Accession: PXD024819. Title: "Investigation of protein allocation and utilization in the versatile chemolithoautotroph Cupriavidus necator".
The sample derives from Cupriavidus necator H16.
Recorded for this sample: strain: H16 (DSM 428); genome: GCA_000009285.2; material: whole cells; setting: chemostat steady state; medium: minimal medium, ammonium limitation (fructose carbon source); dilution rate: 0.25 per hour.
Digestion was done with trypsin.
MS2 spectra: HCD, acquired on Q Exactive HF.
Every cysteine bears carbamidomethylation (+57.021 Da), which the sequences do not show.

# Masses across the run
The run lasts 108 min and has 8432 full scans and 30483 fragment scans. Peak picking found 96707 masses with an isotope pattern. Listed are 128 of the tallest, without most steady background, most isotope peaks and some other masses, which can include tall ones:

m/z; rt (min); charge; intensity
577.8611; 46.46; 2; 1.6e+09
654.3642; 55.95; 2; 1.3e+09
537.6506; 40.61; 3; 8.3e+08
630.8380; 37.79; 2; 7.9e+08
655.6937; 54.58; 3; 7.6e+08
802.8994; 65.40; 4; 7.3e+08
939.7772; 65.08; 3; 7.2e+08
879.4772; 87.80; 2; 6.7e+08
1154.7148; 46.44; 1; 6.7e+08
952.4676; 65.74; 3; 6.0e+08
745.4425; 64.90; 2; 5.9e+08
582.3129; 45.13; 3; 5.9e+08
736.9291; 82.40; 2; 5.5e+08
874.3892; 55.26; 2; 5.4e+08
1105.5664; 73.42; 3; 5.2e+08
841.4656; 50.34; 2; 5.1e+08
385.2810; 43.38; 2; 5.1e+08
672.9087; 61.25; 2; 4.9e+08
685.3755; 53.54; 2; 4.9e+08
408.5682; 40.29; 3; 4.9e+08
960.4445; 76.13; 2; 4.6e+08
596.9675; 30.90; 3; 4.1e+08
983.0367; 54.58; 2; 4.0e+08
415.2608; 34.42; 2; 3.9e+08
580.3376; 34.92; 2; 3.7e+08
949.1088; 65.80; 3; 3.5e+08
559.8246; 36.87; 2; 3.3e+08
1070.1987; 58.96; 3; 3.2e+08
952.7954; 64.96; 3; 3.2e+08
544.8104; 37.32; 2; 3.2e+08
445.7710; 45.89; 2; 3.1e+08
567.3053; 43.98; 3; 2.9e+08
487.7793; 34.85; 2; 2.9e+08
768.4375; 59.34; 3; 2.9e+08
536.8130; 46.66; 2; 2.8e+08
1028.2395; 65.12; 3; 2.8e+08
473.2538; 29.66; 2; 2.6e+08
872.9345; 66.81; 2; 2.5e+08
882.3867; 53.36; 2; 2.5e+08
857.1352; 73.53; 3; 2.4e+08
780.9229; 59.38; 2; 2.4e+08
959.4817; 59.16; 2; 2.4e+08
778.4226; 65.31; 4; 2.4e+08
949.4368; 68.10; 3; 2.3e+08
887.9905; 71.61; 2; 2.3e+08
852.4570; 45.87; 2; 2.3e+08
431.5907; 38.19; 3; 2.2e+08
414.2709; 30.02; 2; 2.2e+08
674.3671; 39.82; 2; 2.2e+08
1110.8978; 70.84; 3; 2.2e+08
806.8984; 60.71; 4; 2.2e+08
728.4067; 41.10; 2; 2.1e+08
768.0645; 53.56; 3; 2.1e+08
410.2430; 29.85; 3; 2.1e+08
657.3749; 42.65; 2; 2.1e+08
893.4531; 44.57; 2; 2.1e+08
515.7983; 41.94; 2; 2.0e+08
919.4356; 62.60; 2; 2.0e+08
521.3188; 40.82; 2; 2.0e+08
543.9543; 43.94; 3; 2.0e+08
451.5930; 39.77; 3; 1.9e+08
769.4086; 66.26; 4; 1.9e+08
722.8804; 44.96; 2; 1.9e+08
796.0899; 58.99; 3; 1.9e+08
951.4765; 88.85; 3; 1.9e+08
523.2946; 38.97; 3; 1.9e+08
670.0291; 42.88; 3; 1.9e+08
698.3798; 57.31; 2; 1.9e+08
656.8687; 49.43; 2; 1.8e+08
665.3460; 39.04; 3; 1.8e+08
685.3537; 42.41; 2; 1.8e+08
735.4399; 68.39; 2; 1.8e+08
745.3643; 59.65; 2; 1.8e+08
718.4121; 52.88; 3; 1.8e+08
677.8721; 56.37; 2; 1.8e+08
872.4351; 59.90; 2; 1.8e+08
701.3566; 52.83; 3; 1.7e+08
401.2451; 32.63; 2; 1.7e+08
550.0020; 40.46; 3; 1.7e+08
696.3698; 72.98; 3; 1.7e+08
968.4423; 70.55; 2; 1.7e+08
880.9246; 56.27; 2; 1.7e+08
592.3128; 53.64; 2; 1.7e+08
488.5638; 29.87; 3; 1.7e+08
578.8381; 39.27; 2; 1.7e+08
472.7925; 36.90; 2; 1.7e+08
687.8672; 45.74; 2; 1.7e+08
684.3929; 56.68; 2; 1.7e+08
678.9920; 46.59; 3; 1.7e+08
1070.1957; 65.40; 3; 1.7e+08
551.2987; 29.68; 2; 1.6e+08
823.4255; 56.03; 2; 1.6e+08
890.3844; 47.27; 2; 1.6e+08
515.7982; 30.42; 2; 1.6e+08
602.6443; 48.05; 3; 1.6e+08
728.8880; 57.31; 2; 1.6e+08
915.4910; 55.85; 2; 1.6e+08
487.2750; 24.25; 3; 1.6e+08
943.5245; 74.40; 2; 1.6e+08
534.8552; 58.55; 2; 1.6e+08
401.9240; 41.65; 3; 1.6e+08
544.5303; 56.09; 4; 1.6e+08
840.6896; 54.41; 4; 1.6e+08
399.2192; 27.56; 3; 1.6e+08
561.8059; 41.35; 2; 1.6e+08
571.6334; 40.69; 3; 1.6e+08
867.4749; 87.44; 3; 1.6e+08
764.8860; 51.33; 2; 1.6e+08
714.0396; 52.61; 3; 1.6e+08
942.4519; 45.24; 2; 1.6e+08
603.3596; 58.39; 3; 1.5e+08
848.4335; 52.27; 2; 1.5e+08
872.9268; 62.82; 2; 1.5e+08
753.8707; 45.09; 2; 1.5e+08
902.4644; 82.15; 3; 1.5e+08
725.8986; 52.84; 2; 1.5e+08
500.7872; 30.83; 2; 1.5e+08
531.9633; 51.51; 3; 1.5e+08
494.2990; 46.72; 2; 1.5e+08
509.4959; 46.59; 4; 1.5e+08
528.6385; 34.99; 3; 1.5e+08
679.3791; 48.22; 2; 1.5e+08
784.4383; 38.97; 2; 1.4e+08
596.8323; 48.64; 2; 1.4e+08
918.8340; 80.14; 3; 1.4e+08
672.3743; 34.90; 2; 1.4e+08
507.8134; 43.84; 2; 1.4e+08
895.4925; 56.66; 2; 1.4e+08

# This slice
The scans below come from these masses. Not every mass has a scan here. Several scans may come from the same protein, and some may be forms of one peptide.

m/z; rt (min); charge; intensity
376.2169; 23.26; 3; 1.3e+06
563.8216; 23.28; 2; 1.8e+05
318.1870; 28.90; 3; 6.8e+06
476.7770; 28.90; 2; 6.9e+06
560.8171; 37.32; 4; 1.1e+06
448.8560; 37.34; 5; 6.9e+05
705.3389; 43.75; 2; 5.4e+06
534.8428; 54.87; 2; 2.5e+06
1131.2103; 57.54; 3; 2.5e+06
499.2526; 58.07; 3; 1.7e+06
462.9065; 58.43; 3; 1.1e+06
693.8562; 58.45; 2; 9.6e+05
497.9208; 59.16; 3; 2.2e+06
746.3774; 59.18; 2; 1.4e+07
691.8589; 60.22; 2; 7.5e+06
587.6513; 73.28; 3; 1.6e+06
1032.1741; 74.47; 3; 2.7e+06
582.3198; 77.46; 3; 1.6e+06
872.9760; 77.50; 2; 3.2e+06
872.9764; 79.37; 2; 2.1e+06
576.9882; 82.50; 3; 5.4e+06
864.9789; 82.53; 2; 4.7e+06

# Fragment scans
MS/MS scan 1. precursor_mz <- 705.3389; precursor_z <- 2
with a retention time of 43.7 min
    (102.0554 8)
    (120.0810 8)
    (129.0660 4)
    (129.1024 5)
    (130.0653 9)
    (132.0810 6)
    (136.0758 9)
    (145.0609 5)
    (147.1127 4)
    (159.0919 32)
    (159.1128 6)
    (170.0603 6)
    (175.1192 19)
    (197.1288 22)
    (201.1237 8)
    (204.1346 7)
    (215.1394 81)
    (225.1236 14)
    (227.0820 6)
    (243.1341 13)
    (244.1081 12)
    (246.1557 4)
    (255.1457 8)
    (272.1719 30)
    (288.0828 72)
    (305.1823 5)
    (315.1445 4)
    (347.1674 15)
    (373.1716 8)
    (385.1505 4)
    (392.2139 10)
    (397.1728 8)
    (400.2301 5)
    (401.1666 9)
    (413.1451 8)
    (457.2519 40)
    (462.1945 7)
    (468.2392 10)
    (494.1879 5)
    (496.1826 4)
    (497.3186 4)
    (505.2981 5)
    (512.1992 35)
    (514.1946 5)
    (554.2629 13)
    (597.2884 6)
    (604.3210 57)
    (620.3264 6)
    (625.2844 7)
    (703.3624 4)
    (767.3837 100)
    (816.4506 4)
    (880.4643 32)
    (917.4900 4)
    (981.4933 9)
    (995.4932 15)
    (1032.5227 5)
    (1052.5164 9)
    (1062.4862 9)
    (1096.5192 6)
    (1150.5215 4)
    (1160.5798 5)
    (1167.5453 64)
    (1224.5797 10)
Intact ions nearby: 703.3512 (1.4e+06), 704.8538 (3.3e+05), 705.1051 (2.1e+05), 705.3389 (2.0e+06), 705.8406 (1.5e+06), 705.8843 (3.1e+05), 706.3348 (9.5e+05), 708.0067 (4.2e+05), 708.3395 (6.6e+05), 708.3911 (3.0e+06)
Peptide candidates:
#1 ELN(deam)GDIYFGQPR, secure
Annotation:
- a1, 102.0554
- immonium F, 120.0810
- immonium Y, 136.0758
- y1, 175.1192
- a2, 215.1394
- b2-H2O, 225.1236
- b2, 243.1341
- y2-NH3, 255.1457
- y2, 272.1719
- internal N(deam)GD, 288.0828
- b4-H2O, 397.1728
- y3, 400.2301
- internal LN(deam)GD, 401.1666
- y4, 457.2519
- b5-H2O, 512.1992
- y5, 604.3210
- b6-H2O, 625.2844
- y6, 767.3837
- y7, 880.4643
- y8, 995.4932
- y9, 1052.5164
- y10-NH3, 1150.5215
- y10, 1167.5453

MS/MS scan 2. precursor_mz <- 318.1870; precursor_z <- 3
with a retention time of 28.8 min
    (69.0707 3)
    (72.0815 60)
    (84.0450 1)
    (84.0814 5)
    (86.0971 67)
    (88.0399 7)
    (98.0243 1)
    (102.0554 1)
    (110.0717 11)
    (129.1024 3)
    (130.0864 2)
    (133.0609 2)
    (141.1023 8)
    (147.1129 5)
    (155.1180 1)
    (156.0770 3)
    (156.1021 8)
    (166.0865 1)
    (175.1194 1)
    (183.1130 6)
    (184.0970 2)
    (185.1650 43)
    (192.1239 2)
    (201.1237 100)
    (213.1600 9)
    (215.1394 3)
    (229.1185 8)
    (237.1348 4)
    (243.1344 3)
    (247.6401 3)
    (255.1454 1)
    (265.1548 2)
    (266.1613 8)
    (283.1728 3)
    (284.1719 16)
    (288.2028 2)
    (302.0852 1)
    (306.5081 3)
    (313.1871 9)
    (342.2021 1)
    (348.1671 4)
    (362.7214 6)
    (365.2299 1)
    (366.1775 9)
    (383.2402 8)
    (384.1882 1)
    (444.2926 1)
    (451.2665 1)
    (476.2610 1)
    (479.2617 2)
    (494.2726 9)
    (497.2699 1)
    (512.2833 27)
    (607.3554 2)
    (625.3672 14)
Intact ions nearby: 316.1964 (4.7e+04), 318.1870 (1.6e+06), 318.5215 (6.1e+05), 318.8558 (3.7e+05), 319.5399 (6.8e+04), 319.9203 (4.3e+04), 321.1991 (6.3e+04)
Peptide candidates:
#1 DIVIEVHK, secure
Annotation:
- immonium V, 72.0815
- immonium E-H2O, 84.0450
- immonium K-NH3, 84.0814
- immonium L/I, 86.0971
- a1, 88.0399
- immonium E, 102.0554
- immonium H, 110.0717
- y1-H2O, 129.1024
- y1-NH3, 130.0864
- y1, 147.1129
- internal IV-CO, 185.1650
- y3 2+, 192.1239
- a2, 201.1237
- internal IV, 213.1600
- internal IE-CO, 215.1394
- b2, 229.1185
- internal VH, 237.1348
- internal IE, 243.1344
- y4-H2O 2+, 247.6401
- y2-H2O, 266.1613
- y2, 284.1719
- y5 2+, 313.1871
- internal VIE, 342.2021
- internal EVH-H2O, 348.1671
- y6 2+, 362.7214
- y3-H2O, 365.2299
- internal EVH, 366.1775
- y3, 383.2402
- internal IEVH, 479.2617
- y4-H2O, 494.2726
- y4, 512.2833
- y5-H2O, 607.3554
- y5, 625.3672

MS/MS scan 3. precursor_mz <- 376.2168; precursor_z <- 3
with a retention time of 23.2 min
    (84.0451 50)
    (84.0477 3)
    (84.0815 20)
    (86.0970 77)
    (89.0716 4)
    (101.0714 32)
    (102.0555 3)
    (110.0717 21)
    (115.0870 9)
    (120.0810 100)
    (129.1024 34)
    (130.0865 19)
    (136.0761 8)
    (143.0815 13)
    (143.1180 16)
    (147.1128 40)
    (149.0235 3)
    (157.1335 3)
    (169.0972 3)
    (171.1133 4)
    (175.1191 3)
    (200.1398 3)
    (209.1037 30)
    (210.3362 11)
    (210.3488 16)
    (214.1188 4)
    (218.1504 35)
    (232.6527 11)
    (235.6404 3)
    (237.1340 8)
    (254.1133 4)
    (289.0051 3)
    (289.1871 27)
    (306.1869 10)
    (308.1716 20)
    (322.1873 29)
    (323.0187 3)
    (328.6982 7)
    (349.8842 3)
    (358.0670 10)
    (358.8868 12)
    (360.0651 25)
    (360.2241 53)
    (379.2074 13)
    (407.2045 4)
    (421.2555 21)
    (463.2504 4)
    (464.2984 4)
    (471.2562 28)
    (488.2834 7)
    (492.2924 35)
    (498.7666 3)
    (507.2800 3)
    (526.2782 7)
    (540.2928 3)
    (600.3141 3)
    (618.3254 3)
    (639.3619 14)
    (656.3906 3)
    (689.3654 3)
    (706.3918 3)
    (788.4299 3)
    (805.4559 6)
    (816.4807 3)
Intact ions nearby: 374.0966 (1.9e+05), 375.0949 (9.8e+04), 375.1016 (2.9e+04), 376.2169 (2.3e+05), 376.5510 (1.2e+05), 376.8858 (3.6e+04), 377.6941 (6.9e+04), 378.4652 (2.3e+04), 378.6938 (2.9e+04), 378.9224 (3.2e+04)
Peptide candidates:
#1 IAHVAFQAAAK, secure
Annotation:
- immonium Q-NH3, 84.0451
- immonium K-NH3, 84.0815
- immonium L/I, 86.0970
- immonium Q, 101.0714
- immonium H, 110.0717
- internal AA-CO, 115.0870
- immonium F, 120.0810
- y1-H2O, 129.1024
- y1-NH3, 130.0865
- internal AA, 143.0815
- internal VA-CO, 143.1180
- y1, 147.1128
- a2, 157.1335
- internal VA, 171.1133
- y2-H2O, 200.1398
- internal AH, 209.1037
- internal AAA, 214.1188
- y2, 218.1504
- internal HV, 237.1340
- y3, 289.1871
- internal AHV, 308.1716
- b3, 322.1873
- y4, 360.2241
- internal AHVA, 379.2074
- b4, 421.2555
- y9-NH3 2+, 463.2504
- a5, 464.2984
- y5-NH3, 471.2562
- y5, 488.2834
- b5, 492.2924
- y10-NH3 2+, 498.7666
- y10 2+, 507.2800
- y6-NH3, 618.3254
- b6, 639.3619
- y7-NH3, 689.3654
- y7, 706.3918
- y8-NH3, 788.4299
- y8, 805.4559

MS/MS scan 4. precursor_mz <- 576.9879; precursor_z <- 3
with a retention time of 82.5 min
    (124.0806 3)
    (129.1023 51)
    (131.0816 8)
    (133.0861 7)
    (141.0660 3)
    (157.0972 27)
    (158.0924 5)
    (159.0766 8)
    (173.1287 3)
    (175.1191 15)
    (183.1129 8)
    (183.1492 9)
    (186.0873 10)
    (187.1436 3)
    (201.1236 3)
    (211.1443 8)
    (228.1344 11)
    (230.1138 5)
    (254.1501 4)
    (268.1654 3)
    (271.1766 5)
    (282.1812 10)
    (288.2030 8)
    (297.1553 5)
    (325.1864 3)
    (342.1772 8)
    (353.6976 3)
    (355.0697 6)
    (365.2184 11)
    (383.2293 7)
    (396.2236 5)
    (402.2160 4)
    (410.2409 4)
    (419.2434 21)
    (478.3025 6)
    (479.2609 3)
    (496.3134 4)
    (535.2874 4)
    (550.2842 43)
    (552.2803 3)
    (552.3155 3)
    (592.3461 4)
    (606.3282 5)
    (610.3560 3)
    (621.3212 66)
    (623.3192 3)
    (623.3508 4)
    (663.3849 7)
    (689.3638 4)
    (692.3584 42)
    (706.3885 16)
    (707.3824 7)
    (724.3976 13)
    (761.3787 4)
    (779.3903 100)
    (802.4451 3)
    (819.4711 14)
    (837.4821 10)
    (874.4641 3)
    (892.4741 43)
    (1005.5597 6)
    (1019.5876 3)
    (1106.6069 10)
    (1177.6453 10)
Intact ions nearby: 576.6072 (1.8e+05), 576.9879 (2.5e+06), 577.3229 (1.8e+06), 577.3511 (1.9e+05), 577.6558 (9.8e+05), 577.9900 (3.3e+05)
Peptide candidates:
#1 GVANPLATILSAAMMLR, secure
Annotation:
- a2, 129.1023
- internal SA-CO, 131.0816
- internal SA-H2O, 141.0660
- b2, 157.0972
- y1-NH3, 158.0924
- internal SA, 159.0766
- internal LS-CO, 173.1287
- y1, 175.1191
- internal LS-H2O, 183.1129
- internal PL-CO, 183.1492
- internal AN, 186.0873
- internal LS, 201.1236
- internal PL, 211.1443
- b3, 228.1344
- internal SAA, 230.1138
- y2-NH3, 271.1766
- internal PLA, 282.1812
- y2, 288.2030
- internal NPL, 325.1864
- b4, 342.1772
- internal PLAT, 383.2293
- internal ANPL, 396.2236
- y3-NH3, 402.2160
- y3, 419.2434
- internal PLATI, 496.3134
- b6-NH3, 535.2874
- y4, 550.2842
- b6, 552.3155
- b7-NH3, 606.3282
- y5, 621.3212
- b7, 623.3508
- y6, 692.3584
- b8-H2O, 706.3885
- b8, 724.3976
- y7-H2O, 761.3787
- y7, 779.3903
- b9-H2O, 819.4711
- b9, 837.4821
- y8-H2O, 874.4641
- y8, 892.4741
- y9, 1005.5597
- b11-H2O, 1019.5876
- y10, 1106.6069
- y11, 1177.6453

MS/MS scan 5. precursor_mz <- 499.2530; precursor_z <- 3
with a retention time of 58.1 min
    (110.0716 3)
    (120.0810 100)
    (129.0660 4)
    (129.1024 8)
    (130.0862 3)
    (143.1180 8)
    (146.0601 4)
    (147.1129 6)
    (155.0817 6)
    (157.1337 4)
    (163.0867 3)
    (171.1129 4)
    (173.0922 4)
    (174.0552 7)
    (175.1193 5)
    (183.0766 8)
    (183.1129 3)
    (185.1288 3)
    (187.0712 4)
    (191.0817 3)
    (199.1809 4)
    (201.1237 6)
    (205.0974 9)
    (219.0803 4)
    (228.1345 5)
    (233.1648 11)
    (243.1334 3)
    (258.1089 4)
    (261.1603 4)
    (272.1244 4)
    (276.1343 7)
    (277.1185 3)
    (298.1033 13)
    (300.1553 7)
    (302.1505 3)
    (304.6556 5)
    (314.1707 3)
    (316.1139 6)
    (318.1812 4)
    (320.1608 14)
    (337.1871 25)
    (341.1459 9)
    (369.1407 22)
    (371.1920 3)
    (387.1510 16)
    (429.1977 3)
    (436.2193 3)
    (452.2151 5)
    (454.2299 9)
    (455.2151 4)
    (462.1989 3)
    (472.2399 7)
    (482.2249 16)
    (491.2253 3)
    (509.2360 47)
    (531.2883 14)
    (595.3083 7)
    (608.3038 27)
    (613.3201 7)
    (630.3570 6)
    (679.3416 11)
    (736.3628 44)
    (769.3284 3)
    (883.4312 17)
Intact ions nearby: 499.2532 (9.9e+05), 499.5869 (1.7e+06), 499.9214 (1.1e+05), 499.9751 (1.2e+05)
Peptide candidates:
#1 EADAILFGAVGDW(kyn)K, probable
Annotation:
- immonium F, 120.0810
- internal GA, 129.0660
- y1-H2O, 129.1024
- y1-NH3, 130.0862
- internal AV-CO, 143.1180
- y1, 147.1129
- internal AI-CO, 157.1337
- internal AV, 171.1129
- a2, 173.0922
- b2-H2O, 183.0766
- internal AI, 185.1288
- internal AD, 187.0712
- internal FG, 205.0974
- internal GAV, 228.1345
- internal LF-CO, 233.1648
- internal ADA, 258.1089
- internal LF, 261.1603
- internal VGD, 272.1244
- internal FGA, 276.1343
- b3-H2O, 298.1033
- internal DAI, 300.1553
- y5 2+, 304.6556
- b3, 316.1139
- internal LFG, 318.1812
- y2-NH3, 320.1608
- y2, 337.1871
- b4-H2O, 369.1407
- internal ADAI, 371.1920
- b4, 387.1510
- y3, 452.2151
- internal VGDW(kyn), 462.1989
- b5-H2O, 482.2249
- y4-H2O, 491.2253
- y4, 509.2360
- b6-H2O, 595.3083
- y5, 608.3038
- b6, 613.3201
- y6, 679.3416
- y7, 736.3628
- y8, 883.4312

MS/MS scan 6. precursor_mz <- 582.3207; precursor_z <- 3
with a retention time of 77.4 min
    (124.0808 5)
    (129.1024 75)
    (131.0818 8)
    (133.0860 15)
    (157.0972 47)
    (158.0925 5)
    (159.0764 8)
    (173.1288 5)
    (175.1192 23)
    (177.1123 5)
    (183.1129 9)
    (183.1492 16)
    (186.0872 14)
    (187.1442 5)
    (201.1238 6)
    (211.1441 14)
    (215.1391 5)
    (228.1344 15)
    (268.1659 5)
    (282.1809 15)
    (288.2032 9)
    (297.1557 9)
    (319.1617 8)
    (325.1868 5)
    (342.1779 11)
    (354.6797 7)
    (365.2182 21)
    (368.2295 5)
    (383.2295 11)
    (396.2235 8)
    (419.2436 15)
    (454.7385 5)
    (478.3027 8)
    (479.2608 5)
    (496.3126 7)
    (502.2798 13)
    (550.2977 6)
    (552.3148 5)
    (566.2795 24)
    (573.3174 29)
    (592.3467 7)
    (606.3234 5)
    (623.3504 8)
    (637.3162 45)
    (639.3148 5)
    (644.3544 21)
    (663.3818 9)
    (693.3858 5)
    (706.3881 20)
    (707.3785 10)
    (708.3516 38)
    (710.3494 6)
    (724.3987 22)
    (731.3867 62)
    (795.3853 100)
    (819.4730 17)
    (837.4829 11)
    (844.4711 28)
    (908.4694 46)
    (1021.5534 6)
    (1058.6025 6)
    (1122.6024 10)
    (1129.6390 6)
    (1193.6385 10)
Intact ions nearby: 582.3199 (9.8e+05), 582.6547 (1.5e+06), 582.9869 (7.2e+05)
Compared with scan 4, the neutral mass is about 16.00 Da heavier. Recurring here: scan 4's b4, b6, b7, b8, b9, y1, y2 and y3. Moved by the same mass: scan 4's y4 to 566.2795, y5 to 637.3162, y6 to 708.3516, y7 to 795.3853, y8 to 908.4694.
Peptide candidates:
#1 GVANPLATILSAAM(ox)MLR, probable
Annotation:
- a2, 129.1024
- internal SA-CO, 131.0818
- b2, 157.0972
- y1-NH3, 158.0925
- internal SA, 159.0764
- internal LS-CO, 173.1288
- y1, 175.1192
- internal LS-H2O, 183.1129
- internal PL-CO, 183.1492
- internal AN, 186.0872
- internal TI-CO, 187.1442
- internal LS, 201.1238
- internal PL, 211.1441
- internal TI, 215.1391
- b3, 228.1344
- internal PLA, 282.1809
- y2, 288.2032
- y5 2+, 319.1617
- internal NPL, 325.1868
- b4, 342.1779
- y6 2+, 354.6797
- internal PLAT, 383.2295
- internal ANPL, 396.2235
- y3, 419.2436
- y8 2+, 454.7385
- internal PLATI, 496.3126
- y9-H2O 2+, 502.2798
- b6, 552.3148
- y4, 566.2795
- y5-CH4SO, 573.3174
- b7-NH3, 606.3234
- b7, 623.3504
- y5, 637.3162
- y6-CH4SO, 644.3544
- y13-H2O 2+, 693.3858
- b8-H2O, 706.3881
- b8-NH3, 707.3785
- y6, 708.3516
- b8, 724.3987
- y7-CH4SO, 731.3867
- y7, 795.3853
- b9-H2O, 819.4730
- b9, 837.4829
- y16 2+, 844.4711
- y8, 908.4694
- y9, 1021.5534
- y10-CH4SO, 1058.6025
- y10, 1122.6024
- y11-CH4SO, 1129.6390
- y11, 1193.6385

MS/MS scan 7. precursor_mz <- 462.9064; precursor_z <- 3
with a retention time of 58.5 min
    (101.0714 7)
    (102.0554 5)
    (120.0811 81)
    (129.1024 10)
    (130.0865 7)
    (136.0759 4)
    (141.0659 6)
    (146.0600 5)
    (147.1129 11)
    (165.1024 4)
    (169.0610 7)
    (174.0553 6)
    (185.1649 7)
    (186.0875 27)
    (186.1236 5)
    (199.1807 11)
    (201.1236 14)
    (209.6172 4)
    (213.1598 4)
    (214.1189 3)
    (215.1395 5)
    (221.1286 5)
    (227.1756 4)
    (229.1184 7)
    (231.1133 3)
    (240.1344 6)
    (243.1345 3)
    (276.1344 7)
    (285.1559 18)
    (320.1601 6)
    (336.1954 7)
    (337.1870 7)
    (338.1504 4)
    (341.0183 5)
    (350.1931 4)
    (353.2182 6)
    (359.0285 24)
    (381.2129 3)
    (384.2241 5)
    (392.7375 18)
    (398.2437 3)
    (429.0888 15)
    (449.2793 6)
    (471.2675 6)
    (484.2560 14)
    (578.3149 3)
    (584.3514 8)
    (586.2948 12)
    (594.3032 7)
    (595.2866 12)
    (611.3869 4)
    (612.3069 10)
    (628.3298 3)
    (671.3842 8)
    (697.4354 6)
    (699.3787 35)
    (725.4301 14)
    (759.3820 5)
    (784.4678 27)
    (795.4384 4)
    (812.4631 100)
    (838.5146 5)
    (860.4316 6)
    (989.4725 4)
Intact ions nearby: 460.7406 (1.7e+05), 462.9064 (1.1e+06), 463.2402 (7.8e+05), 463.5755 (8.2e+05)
Peptide candidates:
#1 ANVLETFQFW(kyn)K, probable
Annotation:
- immonium Q, 101.0714
- immonium E, 102.0554
- immonium F, 120.0811
- y1-H2O, 129.1024
- y1-NH3, 130.0865
- y1, 147.1129
- b2-NH3, 169.0610
- b2, 186.0875
- b3, 285.1559
- y2-NH3, 320.1601
- y2, 337.1870
- b4-NH3, 381.2129
- b4, 398.2437
- y3, 484.2560
- y4-H2O, 594.3032
- y4-NH3, 595.2866
- b6, 628.3298
- y5, 759.3820
- y6, 860.4316
- y7, 989.4725

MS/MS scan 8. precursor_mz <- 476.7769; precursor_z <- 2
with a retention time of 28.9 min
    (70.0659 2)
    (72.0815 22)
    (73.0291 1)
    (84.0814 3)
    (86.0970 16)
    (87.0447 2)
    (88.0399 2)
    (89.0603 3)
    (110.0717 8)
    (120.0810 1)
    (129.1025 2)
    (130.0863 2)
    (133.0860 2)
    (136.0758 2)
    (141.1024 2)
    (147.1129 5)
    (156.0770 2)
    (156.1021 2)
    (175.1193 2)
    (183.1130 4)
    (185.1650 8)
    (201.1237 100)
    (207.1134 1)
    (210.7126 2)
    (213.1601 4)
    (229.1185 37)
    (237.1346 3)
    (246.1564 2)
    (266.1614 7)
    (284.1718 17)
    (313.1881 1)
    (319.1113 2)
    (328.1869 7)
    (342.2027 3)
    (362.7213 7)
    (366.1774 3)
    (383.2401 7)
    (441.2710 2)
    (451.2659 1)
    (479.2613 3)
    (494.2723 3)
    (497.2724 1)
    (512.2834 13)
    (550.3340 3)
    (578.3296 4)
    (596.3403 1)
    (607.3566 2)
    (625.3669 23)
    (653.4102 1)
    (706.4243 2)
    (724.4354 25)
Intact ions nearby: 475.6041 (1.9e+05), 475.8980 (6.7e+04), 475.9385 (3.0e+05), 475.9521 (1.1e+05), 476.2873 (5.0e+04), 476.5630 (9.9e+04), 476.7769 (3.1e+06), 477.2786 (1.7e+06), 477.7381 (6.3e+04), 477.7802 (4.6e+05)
The same neutral mass as scan 2, in a different charge state and at about the same time. Recurring here: that scan's b2, y1, y2, y3, y4, y5, y5 2+ and y6 2+.
Peptide candidates:
#1 DIVIEVHK, secure
Annotation:
- immonium V, 72.0815
- immonium K-NH3, 84.0814
- immonium L/I, 86.0970
- a1, 88.0399
- immonium H, 110.0717
- y1-H2O, 129.1025
- y1-NH3, 130.0863
- y1, 147.1129
- internal IV-CO, 185.1650
- a2, 201.1237
- internal IV, 213.1601
- b2, 229.1185
- internal VH, 237.1346
- y2-H2O, 266.1614
- y2, 284.1718
- y5 2+, 313.1881
- b3, 328.1869
- internal VIE, 342.2027
- y6 2+, 362.7213
- internal EVH, 366.1774
- y3, 383.2401
- b4, 441.2710
- internal IEVH, 479.2613
- y4-H2O, 494.2723
- y4, 512.2834
- y5-H2O, 607.3566
- y5, 625.3669
- y6-H2O, 706.4243
- y6, 724.4354

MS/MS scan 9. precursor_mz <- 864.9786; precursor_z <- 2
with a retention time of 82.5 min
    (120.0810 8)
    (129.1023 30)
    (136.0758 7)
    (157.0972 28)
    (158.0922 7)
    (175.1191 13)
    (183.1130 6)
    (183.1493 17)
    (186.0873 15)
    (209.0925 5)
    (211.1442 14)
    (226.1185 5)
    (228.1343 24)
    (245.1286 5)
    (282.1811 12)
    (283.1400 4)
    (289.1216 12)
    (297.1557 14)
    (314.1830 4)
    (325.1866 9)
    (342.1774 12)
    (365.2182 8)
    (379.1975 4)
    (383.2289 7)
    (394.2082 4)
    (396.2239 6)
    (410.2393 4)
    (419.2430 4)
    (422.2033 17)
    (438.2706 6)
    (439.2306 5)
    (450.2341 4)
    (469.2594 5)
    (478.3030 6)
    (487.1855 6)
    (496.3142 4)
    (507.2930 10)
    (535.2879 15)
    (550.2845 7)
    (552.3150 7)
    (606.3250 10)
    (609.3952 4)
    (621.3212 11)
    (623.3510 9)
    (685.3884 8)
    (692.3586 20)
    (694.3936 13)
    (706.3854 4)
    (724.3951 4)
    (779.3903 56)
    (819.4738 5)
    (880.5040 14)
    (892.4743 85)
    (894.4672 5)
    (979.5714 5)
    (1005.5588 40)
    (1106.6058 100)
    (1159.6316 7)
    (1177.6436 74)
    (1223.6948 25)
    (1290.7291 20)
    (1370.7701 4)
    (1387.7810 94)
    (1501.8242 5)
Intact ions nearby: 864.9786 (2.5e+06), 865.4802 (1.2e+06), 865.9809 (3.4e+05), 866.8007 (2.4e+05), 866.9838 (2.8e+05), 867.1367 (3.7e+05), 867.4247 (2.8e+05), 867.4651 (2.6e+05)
The same neutral mass as scan 4, in a different charge state and at about the same time. The peaks in common include that scan's y4, y5, y6, y7, y8, y9, y10 and y11.
Peptide candidates:
#1 GVANPLATILSAAMMLR, secure
Annotation:
- a2, 129.1023
- b2, 157.0972
- y1-NH3, 158.0922
- y1, 175.1191
- internal PL-CO, 183.1493
- internal AN, 186.0873
- internal PL, 211.1442
- b3, 228.1343
- internal PLA, 282.1811
- internal ANP, 283.1400
- a4, 314.1830
- internal NPL, 325.1866
- b4, 342.1774
- internal PLAT, 383.2289
- internal ANPL, 396.2239
- y3, 419.2430
- b5-NH3, 422.2033
- b5, 439.2306
- internal PLATI, 496.3142
- b6-NH3, 535.2879
- y4, 550.2845
- b6, 552.3150
- b7-NH3, 606.3250
- internal PLATIL, 609.3952
- y5, 621.3212
- b7, 623.3510
- y13-H2O 2+, 685.3884
- y6, 692.3586
- y13 2+, 694.3936
- b8-H2O, 706.3854
- b8, 724.3951
- y7, 779.3903
- b9-H2O, 819.4738
- y8, 892.4743
- y9, 1005.5588
- y10, 1106.6058
- y11-H2O, 1159.6316
- y11, 1177.6436
- y12, 1290.7291
- y13, 1387.7810
- y14, 1501.8242

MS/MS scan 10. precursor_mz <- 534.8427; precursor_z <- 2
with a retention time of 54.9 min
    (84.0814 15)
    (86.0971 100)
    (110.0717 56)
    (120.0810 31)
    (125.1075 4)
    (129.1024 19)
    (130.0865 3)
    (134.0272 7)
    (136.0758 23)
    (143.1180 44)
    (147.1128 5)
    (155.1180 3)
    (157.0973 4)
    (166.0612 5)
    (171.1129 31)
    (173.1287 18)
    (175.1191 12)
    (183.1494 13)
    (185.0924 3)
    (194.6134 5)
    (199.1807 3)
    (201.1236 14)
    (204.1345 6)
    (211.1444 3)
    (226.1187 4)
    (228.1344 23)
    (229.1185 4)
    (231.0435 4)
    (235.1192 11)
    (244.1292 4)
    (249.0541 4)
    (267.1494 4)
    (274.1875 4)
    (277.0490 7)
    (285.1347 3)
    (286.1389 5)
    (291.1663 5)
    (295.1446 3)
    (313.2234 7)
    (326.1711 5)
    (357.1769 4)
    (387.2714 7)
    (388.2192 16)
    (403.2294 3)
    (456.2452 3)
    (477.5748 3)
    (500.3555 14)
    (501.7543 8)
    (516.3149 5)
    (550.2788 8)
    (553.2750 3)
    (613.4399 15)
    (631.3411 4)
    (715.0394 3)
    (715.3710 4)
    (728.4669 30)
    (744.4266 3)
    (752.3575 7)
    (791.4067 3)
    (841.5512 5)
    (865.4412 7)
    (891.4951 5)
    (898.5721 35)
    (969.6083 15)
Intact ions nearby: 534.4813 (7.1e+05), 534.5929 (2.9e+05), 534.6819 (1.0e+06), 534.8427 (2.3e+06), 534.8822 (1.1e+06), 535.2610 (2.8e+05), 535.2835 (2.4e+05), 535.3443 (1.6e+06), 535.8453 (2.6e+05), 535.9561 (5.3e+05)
Peptide candidates:
#1 VAGLDILIVR, secure
Annotation:
- immonium L/I, 86.0971
- a2, 143.1180
- b2, 171.1129
- y1, 175.1191
- internal LD-CO, 201.1236
- b3, 228.1344
- internal LD, 229.1185
- y2, 274.1875
- internal GLD, 286.1389
- internal AGLD, 357.1769
- y3, 387.2714
- b5, 456.2452
- y4, 500.3555
- y5, 613.4399
- y6, 728.4669
- y7, 841.5512
- y8, 898.5721
- y9, 969.6083

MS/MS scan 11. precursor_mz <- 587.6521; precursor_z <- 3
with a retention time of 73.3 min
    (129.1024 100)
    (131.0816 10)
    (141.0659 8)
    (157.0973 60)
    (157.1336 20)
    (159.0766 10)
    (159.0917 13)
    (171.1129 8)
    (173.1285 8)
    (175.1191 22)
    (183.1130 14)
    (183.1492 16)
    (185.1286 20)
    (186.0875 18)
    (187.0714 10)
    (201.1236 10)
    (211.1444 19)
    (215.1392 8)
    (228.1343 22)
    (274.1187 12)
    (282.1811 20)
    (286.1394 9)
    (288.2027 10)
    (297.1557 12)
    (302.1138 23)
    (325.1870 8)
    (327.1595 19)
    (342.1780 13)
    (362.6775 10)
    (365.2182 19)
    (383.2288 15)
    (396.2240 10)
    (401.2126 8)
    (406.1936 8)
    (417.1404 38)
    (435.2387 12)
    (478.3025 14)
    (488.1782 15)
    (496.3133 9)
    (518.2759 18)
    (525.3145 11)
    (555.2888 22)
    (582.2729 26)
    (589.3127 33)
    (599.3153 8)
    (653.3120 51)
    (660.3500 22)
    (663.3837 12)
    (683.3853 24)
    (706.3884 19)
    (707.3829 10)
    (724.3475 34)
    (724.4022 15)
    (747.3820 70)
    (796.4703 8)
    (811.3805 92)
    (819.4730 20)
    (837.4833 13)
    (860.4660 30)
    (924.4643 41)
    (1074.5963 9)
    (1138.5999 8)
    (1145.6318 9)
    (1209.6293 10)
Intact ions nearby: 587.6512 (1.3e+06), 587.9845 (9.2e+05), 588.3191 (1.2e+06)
Against scan 6, this peptide measures about 15.99 Da heavier. Recurring here: scan 6's b2, b3, b4, b8, b9, y1 and y2. Shifted by that mass, divided by the ion's charge: that scan's y3 to 435.2387, y4 to 582.2729, y5 to 653.3120, y5 2+ to 327.1595, y6 to 724.3475.
Peptide candidates:
#1 GVANPLATILSAAM(ox)M(ox)LR, secure
Annotation:
- a2, 129.1024
- internal SA-CO, 131.0816
- internal SA-H2O, 141.0659
- b2, 157.0973
- internal LA-CO, 157.1336
- internal SA, 159.0766
- internal VA, 171.1129
- internal LS-CO, 173.1285
- y1, 175.1191
- internal LS-H2O, 183.1130
- internal PL-CO, 183.1492
- internal LA, 185.1286
- internal AN, 186.0875
- internal LS, 201.1236
- internal PL, 211.1444
- internal TI, 215.1392
- b3, 228.1343
- internal PLA, 282.1811
- y2, 288.2027
- internal NPL, 325.1870
- y5 2+, 327.1595
- b4, 342.1780
- y6 2+, 362.6775
- internal PLAT, 383.2288
- internal ANPL, 396.2240
- y7 2+, 406.1936
- y3, 435.2387
- internal PLATI, 496.3133
- y4-CH4SO, 518.2759
- y4, 582.2729
- y5-CH4SO, 589.3127
- y5, 653.3120
- y6-CH4SO, 660.3500
- b8-H2O, 706.3884
- y6, 724.3475
- b8, 724.4022
- y7-CH4SO, 747.3820
- y7, 811.3805
- b9-H2O, 819.4730
- b9, 837.4833
- y8-CH4SO, 860.4660
- y8, 924.4643
- y10-CH4SO, 1074.5963
- y10, 1138.5999
- y11-CH4SO, 1145.6318
- y11, 1209.6293

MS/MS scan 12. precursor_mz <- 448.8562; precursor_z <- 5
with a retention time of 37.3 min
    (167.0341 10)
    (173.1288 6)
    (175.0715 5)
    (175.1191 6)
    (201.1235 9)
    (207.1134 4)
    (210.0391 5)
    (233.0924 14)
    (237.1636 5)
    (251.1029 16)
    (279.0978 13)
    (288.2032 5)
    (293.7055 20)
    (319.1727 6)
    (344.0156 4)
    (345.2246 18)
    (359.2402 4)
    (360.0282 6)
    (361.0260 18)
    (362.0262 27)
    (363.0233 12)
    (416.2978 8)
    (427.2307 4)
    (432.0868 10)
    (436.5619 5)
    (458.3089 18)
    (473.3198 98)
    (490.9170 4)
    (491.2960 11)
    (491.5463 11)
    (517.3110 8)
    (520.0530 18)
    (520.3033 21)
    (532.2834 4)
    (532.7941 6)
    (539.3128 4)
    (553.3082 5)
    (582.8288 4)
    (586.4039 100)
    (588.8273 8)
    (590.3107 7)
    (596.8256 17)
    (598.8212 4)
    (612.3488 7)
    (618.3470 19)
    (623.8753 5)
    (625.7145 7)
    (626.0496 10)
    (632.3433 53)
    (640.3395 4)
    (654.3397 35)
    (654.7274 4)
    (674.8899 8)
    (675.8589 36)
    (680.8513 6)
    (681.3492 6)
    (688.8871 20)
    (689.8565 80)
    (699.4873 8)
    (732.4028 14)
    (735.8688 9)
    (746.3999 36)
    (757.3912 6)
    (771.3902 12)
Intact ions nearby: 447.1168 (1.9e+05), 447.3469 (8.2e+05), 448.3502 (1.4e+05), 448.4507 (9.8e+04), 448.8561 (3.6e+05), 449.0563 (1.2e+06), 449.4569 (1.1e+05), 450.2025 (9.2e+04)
Peptide candidates:
#1 YDSLDRPLRPEQAILGLRK, probable
Annotation:
- y4 2+, 237.1636
- a2, 251.1029
- b2, 279.0978
- y5 2+, 293.7055
- y3, 416.2978
- y4, 473.3198
- b12 3+, 490.9170
- y5, 586.4039
- y16 3+, 625.7145
- y16 3+ isotope, 626.0496
- y17 3+, 654.7274
- y6, 699.4873
- b12 2+, 735.8688
- b13 2+, 771.3902

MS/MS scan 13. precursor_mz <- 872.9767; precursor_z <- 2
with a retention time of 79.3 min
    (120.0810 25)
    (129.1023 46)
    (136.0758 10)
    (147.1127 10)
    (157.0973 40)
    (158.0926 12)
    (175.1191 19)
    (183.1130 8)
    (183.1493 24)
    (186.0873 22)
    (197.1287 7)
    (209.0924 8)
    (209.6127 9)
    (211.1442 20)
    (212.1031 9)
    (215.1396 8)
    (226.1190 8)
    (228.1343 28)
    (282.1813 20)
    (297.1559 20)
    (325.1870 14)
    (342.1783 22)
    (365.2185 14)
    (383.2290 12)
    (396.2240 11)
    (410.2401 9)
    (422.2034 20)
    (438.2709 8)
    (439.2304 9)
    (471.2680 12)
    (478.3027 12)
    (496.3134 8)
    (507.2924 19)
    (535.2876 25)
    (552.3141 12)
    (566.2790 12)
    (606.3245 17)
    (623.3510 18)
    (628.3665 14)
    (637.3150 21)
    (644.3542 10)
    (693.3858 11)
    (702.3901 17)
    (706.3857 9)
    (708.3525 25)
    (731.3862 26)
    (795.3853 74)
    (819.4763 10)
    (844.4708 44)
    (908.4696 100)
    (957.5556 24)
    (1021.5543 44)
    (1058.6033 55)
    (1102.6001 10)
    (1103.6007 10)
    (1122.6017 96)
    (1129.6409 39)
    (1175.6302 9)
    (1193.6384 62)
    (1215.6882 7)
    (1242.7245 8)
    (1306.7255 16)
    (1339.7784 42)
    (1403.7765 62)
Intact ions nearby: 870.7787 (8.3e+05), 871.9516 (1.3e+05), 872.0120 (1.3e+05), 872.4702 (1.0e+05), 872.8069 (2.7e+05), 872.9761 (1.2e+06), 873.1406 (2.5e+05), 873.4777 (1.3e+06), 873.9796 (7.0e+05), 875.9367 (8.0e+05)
The same neutral mass as scan 6, at another charge, but 2 min later. Recurring here: that scan's y5, y6, y7, y8, y9, y10, y11 and y16 2+.
Peptide candidates:
#1 GVANPLATILSAAM(ox)MLR, uncertain
#2 GVANPLATILSAAMM(ox)LR, uncertain
Annotation (top candidate):
- a2, 129.1023
- b2, 157.0973
- y1-NH3, 158.0926
- y1, 175.1191
- internal PL-CO, 183.1493
- internal AN, 186.0873
- internal TI-H2O, 197.1287
- internal PL, 211.1442
- internal NP, 212.1031
- internal TI, 215.1396
- b3, 228.1343
- internal PLA, 282.1813
- internal NPL, 325.1870
- b4, 342.1783
- internal PLAT, 383.2290
- internal ANPL, 396.2240
- b5-NH3, 422.2034
- b5, 439.2304
- internal PLATI, 496.3134
- b6-NH3, 535.2876
- b6, 552.3141
- y4, 566.2790
- b7-NH3, 606.3245
- b7, 623.3510
- y5, 637.3150
- y6-CH4SO, 644.3542
- y13-H2O 2+, 693.3858
- y13 2+, 702.3901
- b8-H2O, 706.3857
- y6, 708.3525
- y7-CH4SO, 731.3862
- y7, 795.3853
- b9-H2O, 819.4763
- y16 2+, 844.4708
- y8, 908.4696
- y9-CH4SO, 957.5556
- y9, 1021.5543
- y10-CH4SO, 1058.6033
- y10, 1122.6017
- y11-CH4SO, 1129.6409
- y11-H2O, 1175.6302
- y11, 1193.6384
- y12-CH4SO, 1242.7245
- y12, 1306.7255
- y13-CH4SO, 1339.7784
- y13, 1403.7765

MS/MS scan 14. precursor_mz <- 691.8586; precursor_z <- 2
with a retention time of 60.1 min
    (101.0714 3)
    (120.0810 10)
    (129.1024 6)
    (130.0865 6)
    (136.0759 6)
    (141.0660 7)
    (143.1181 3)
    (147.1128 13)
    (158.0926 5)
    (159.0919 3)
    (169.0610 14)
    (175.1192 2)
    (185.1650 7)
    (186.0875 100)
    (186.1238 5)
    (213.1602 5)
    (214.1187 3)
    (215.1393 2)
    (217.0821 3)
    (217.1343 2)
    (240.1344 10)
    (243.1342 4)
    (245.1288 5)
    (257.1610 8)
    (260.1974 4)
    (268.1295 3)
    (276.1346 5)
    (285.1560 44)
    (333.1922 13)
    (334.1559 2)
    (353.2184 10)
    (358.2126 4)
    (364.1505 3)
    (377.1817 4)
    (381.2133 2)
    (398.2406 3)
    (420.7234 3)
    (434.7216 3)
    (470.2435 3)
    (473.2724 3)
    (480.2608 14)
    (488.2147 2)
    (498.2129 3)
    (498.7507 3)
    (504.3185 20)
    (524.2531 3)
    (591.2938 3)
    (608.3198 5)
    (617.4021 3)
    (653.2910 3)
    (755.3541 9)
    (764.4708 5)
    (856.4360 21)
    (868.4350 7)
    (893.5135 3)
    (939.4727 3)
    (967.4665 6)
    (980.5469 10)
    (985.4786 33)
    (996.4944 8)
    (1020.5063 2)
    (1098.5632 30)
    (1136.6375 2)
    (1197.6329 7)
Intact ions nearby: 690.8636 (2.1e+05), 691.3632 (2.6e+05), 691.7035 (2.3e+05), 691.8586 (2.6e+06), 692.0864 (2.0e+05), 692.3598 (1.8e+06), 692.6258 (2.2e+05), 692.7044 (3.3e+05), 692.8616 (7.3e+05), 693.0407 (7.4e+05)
Relative to scan 7, this peptide measures about 3.99 Da lighter. The peaks in common include scan 7's b2, b3, b4 and y1. Moved by the same mass: scan 7's y2 to 333.1922, y3 to 480.2608, y6 to 856.4360, y7 to 985.4786.
Peptide candidates:
#1 ANVLETFQFWK, secure
Annotation:
- immonium Q, 101.0714
- immonium F, 120.0810
- y1-H2O, 129.1024
- y1-NH3, 130.0865
- y1, 147.1128
- a2, 158.0926
- immonium W, 159.0919
- b2-NH3, 169.0610
- internal VL-CO, 185.1650
- b2, 186.0875
- internal NV-CO, 186.1238
- internal VL, 213.1602
- internal NV, 214.1187
- internal LE-CO, 215.1393
- internal LE, 243.1342
- a3, 257.1610
- b3-NH3, 268.1295
- internal FQ, 276.1346
- b3, 285.1560
- y2, 333.1922
- internal FW, 334.1559
- internal TFQ, 377.1817
- b4-NH3, 381.2133
- b4, 398.2406
- y3, 480.2608
- internal TFQF, 524.2531
- y4-NH3, 591.2938
- y4, 608.3198
- y6, 856.4360
- y7-H2O, 967.4665
- y7, 985.4786
- y8, 1098.5632
- y9, 1197.6329

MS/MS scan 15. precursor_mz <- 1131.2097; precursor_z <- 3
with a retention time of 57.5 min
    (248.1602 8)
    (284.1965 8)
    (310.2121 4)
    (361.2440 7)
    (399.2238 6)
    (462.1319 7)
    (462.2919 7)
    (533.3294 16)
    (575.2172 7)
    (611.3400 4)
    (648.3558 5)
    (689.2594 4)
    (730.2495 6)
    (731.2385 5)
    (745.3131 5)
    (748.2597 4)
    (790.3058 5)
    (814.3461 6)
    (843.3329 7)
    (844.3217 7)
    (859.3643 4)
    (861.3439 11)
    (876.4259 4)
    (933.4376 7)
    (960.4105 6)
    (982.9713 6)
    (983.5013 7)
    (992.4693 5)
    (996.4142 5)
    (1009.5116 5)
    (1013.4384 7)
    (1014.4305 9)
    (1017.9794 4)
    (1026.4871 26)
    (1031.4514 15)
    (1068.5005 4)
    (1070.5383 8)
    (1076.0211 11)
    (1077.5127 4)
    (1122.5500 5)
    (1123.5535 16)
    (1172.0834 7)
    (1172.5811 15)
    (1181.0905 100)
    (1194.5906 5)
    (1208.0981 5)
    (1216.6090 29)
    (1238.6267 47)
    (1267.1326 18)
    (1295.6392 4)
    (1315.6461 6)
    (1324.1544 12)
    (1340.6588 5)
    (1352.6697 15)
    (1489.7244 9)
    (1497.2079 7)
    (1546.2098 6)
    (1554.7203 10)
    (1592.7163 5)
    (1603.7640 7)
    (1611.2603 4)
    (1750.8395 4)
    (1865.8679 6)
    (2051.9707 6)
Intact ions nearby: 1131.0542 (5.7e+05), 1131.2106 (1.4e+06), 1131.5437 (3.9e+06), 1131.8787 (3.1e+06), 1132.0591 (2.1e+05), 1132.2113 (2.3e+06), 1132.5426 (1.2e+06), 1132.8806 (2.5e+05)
Peptide candidates: unassigned

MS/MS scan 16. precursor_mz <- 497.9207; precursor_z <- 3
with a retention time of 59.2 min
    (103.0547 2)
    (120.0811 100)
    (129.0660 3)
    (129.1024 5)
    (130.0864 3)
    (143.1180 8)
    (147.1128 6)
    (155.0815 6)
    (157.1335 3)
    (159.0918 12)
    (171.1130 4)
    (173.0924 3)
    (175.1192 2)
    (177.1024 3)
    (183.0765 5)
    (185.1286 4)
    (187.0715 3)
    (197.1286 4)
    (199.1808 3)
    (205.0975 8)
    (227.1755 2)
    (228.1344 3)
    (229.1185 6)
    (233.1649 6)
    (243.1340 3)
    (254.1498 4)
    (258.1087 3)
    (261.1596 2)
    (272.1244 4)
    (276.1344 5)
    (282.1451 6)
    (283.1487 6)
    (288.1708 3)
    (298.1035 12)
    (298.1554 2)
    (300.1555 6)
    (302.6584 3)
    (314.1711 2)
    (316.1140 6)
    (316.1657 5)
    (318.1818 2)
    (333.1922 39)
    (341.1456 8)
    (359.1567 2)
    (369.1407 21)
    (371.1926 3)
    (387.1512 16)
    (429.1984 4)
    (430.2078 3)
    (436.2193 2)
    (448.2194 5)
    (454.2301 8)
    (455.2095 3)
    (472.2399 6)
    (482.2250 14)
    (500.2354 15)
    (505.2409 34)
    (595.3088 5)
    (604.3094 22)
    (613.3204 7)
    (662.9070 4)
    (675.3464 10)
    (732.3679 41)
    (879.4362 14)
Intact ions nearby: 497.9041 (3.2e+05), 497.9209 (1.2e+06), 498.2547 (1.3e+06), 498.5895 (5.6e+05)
Relative to scan 5, the neutral mass is about 4.00 Da lighter. Recurring here: scan 5's b3, b4, b6 and y1. Shifted by that mass, divided by the ion's charge: scan 5's y2 to 333.1922, y3 to 448.2194, y4 to 505.2409, y5 to 604.3094, y5 2+ to 302.6584.
Peptide candidates:
#1 EADAILFGAVGDWK, secure
Annotation:
- immonium F, 120.0811
- internal GA, 129.0660
- y1-H2O, 129.1024
- y1-NH3, 130.0864
- internal AV-CO, 143.1180
- y1, 147.1128
- internal AI-CO, 157.1335
- immonium W, 159.0918
- internal AV, 171.1130
- a2, 173.0924
- internal FG-CO, 177.1024
- b2-H2O, 183.0765
- internal AI, 185.1286
- internal AD, 187.0715
- internal IL-CO, 199.1808
- internal FG, 205.0975
- internal IL, 227.1755
- internal GAV, 228.1344
- internal LF-CO, 233.1649
- internal ADA, 258.1087
- internal LF, 261.1596
- internal VGD, 272.1244
- internal FGA, 276.1344
- b3-H2O, 298.1035
- internal DAI, 300.1555
- y5 2+, 302.6584
- b3, 316.1140
- y2-NH3, 316.1657
- internal LFG, 318.1818
- y2, 333.1922
- a4, 359.1567
- b4-H2O, 369.1407
- internal ADAI, 371.1926
- b4, 387.1512
- y3-H2O, 430.2078
- y3, 448.2194
- a5, 472.2399
- b5-H2O, 482.2250
- b5, 500.2354
- y4, 505.2409
- b6-H2O, 595.3088
- y5, 604.3094
- b6, 613.3204
- y6, 675.3464
- y7, 732.3679
- y8, 879.4362

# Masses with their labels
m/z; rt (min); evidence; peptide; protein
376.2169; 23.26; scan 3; IAHVAFQAAAK; leuB3
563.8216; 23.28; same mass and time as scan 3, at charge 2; IAHVAFQAAAK; leuB3
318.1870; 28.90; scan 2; DIVIEVHK; leuB3
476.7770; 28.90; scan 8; DIVIEVHK; leuB3
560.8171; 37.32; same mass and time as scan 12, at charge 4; YDSLDRPLRPEQAILGLRK; leuB3
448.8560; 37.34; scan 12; YDSLDRPLRPEQAILGLRK; leuB3
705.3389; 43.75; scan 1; ELN(deam)GDIYFGQPR; leuB3
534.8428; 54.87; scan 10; VAGLDILIVR; leuB3
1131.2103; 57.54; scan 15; unlabelled; -
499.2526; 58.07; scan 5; EADAILFGAVGDW(kyn)K; leuB3
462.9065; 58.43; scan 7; ANVLETFQFW(kyn)K; leuB3
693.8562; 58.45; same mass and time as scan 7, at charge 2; ANVLETFQFW(kyn)K; leuB3
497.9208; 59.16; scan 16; EADAILFGAVGDWK; leuB3
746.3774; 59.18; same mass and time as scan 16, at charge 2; EADAILFGAVGDWK; leuB3
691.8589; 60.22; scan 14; ANVLETFQFWK; leuB3
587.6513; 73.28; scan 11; GVANPLATILSAAM(ox)M(ox)LR; leuB3
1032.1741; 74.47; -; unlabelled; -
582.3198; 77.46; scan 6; GVANPLATILSAAM(ox)MLR; leuB3
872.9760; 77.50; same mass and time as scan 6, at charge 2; GVANPLATILSAAM(ox)MLR; leuB3
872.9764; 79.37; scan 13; GVANPLATILSAAM(ox)MLR (site uncertain); leuB3
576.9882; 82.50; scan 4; GVANPLATILSAAMMLR; leuB3
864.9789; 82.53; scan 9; GVANPLATILSAAMMLR; leuB3

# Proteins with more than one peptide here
- Scans 1, 2, 3, 4, 5, 6, 7, 8, 9, 10, 11, 12, 13, 14 and 16: 8 peptides of 3-isopropylmalate dehydrogenase (leuB3, Q0K8H0). These scans cover residues 59-91, 119-140, 170-180, 191-209 and 289-305 of its 355 residues.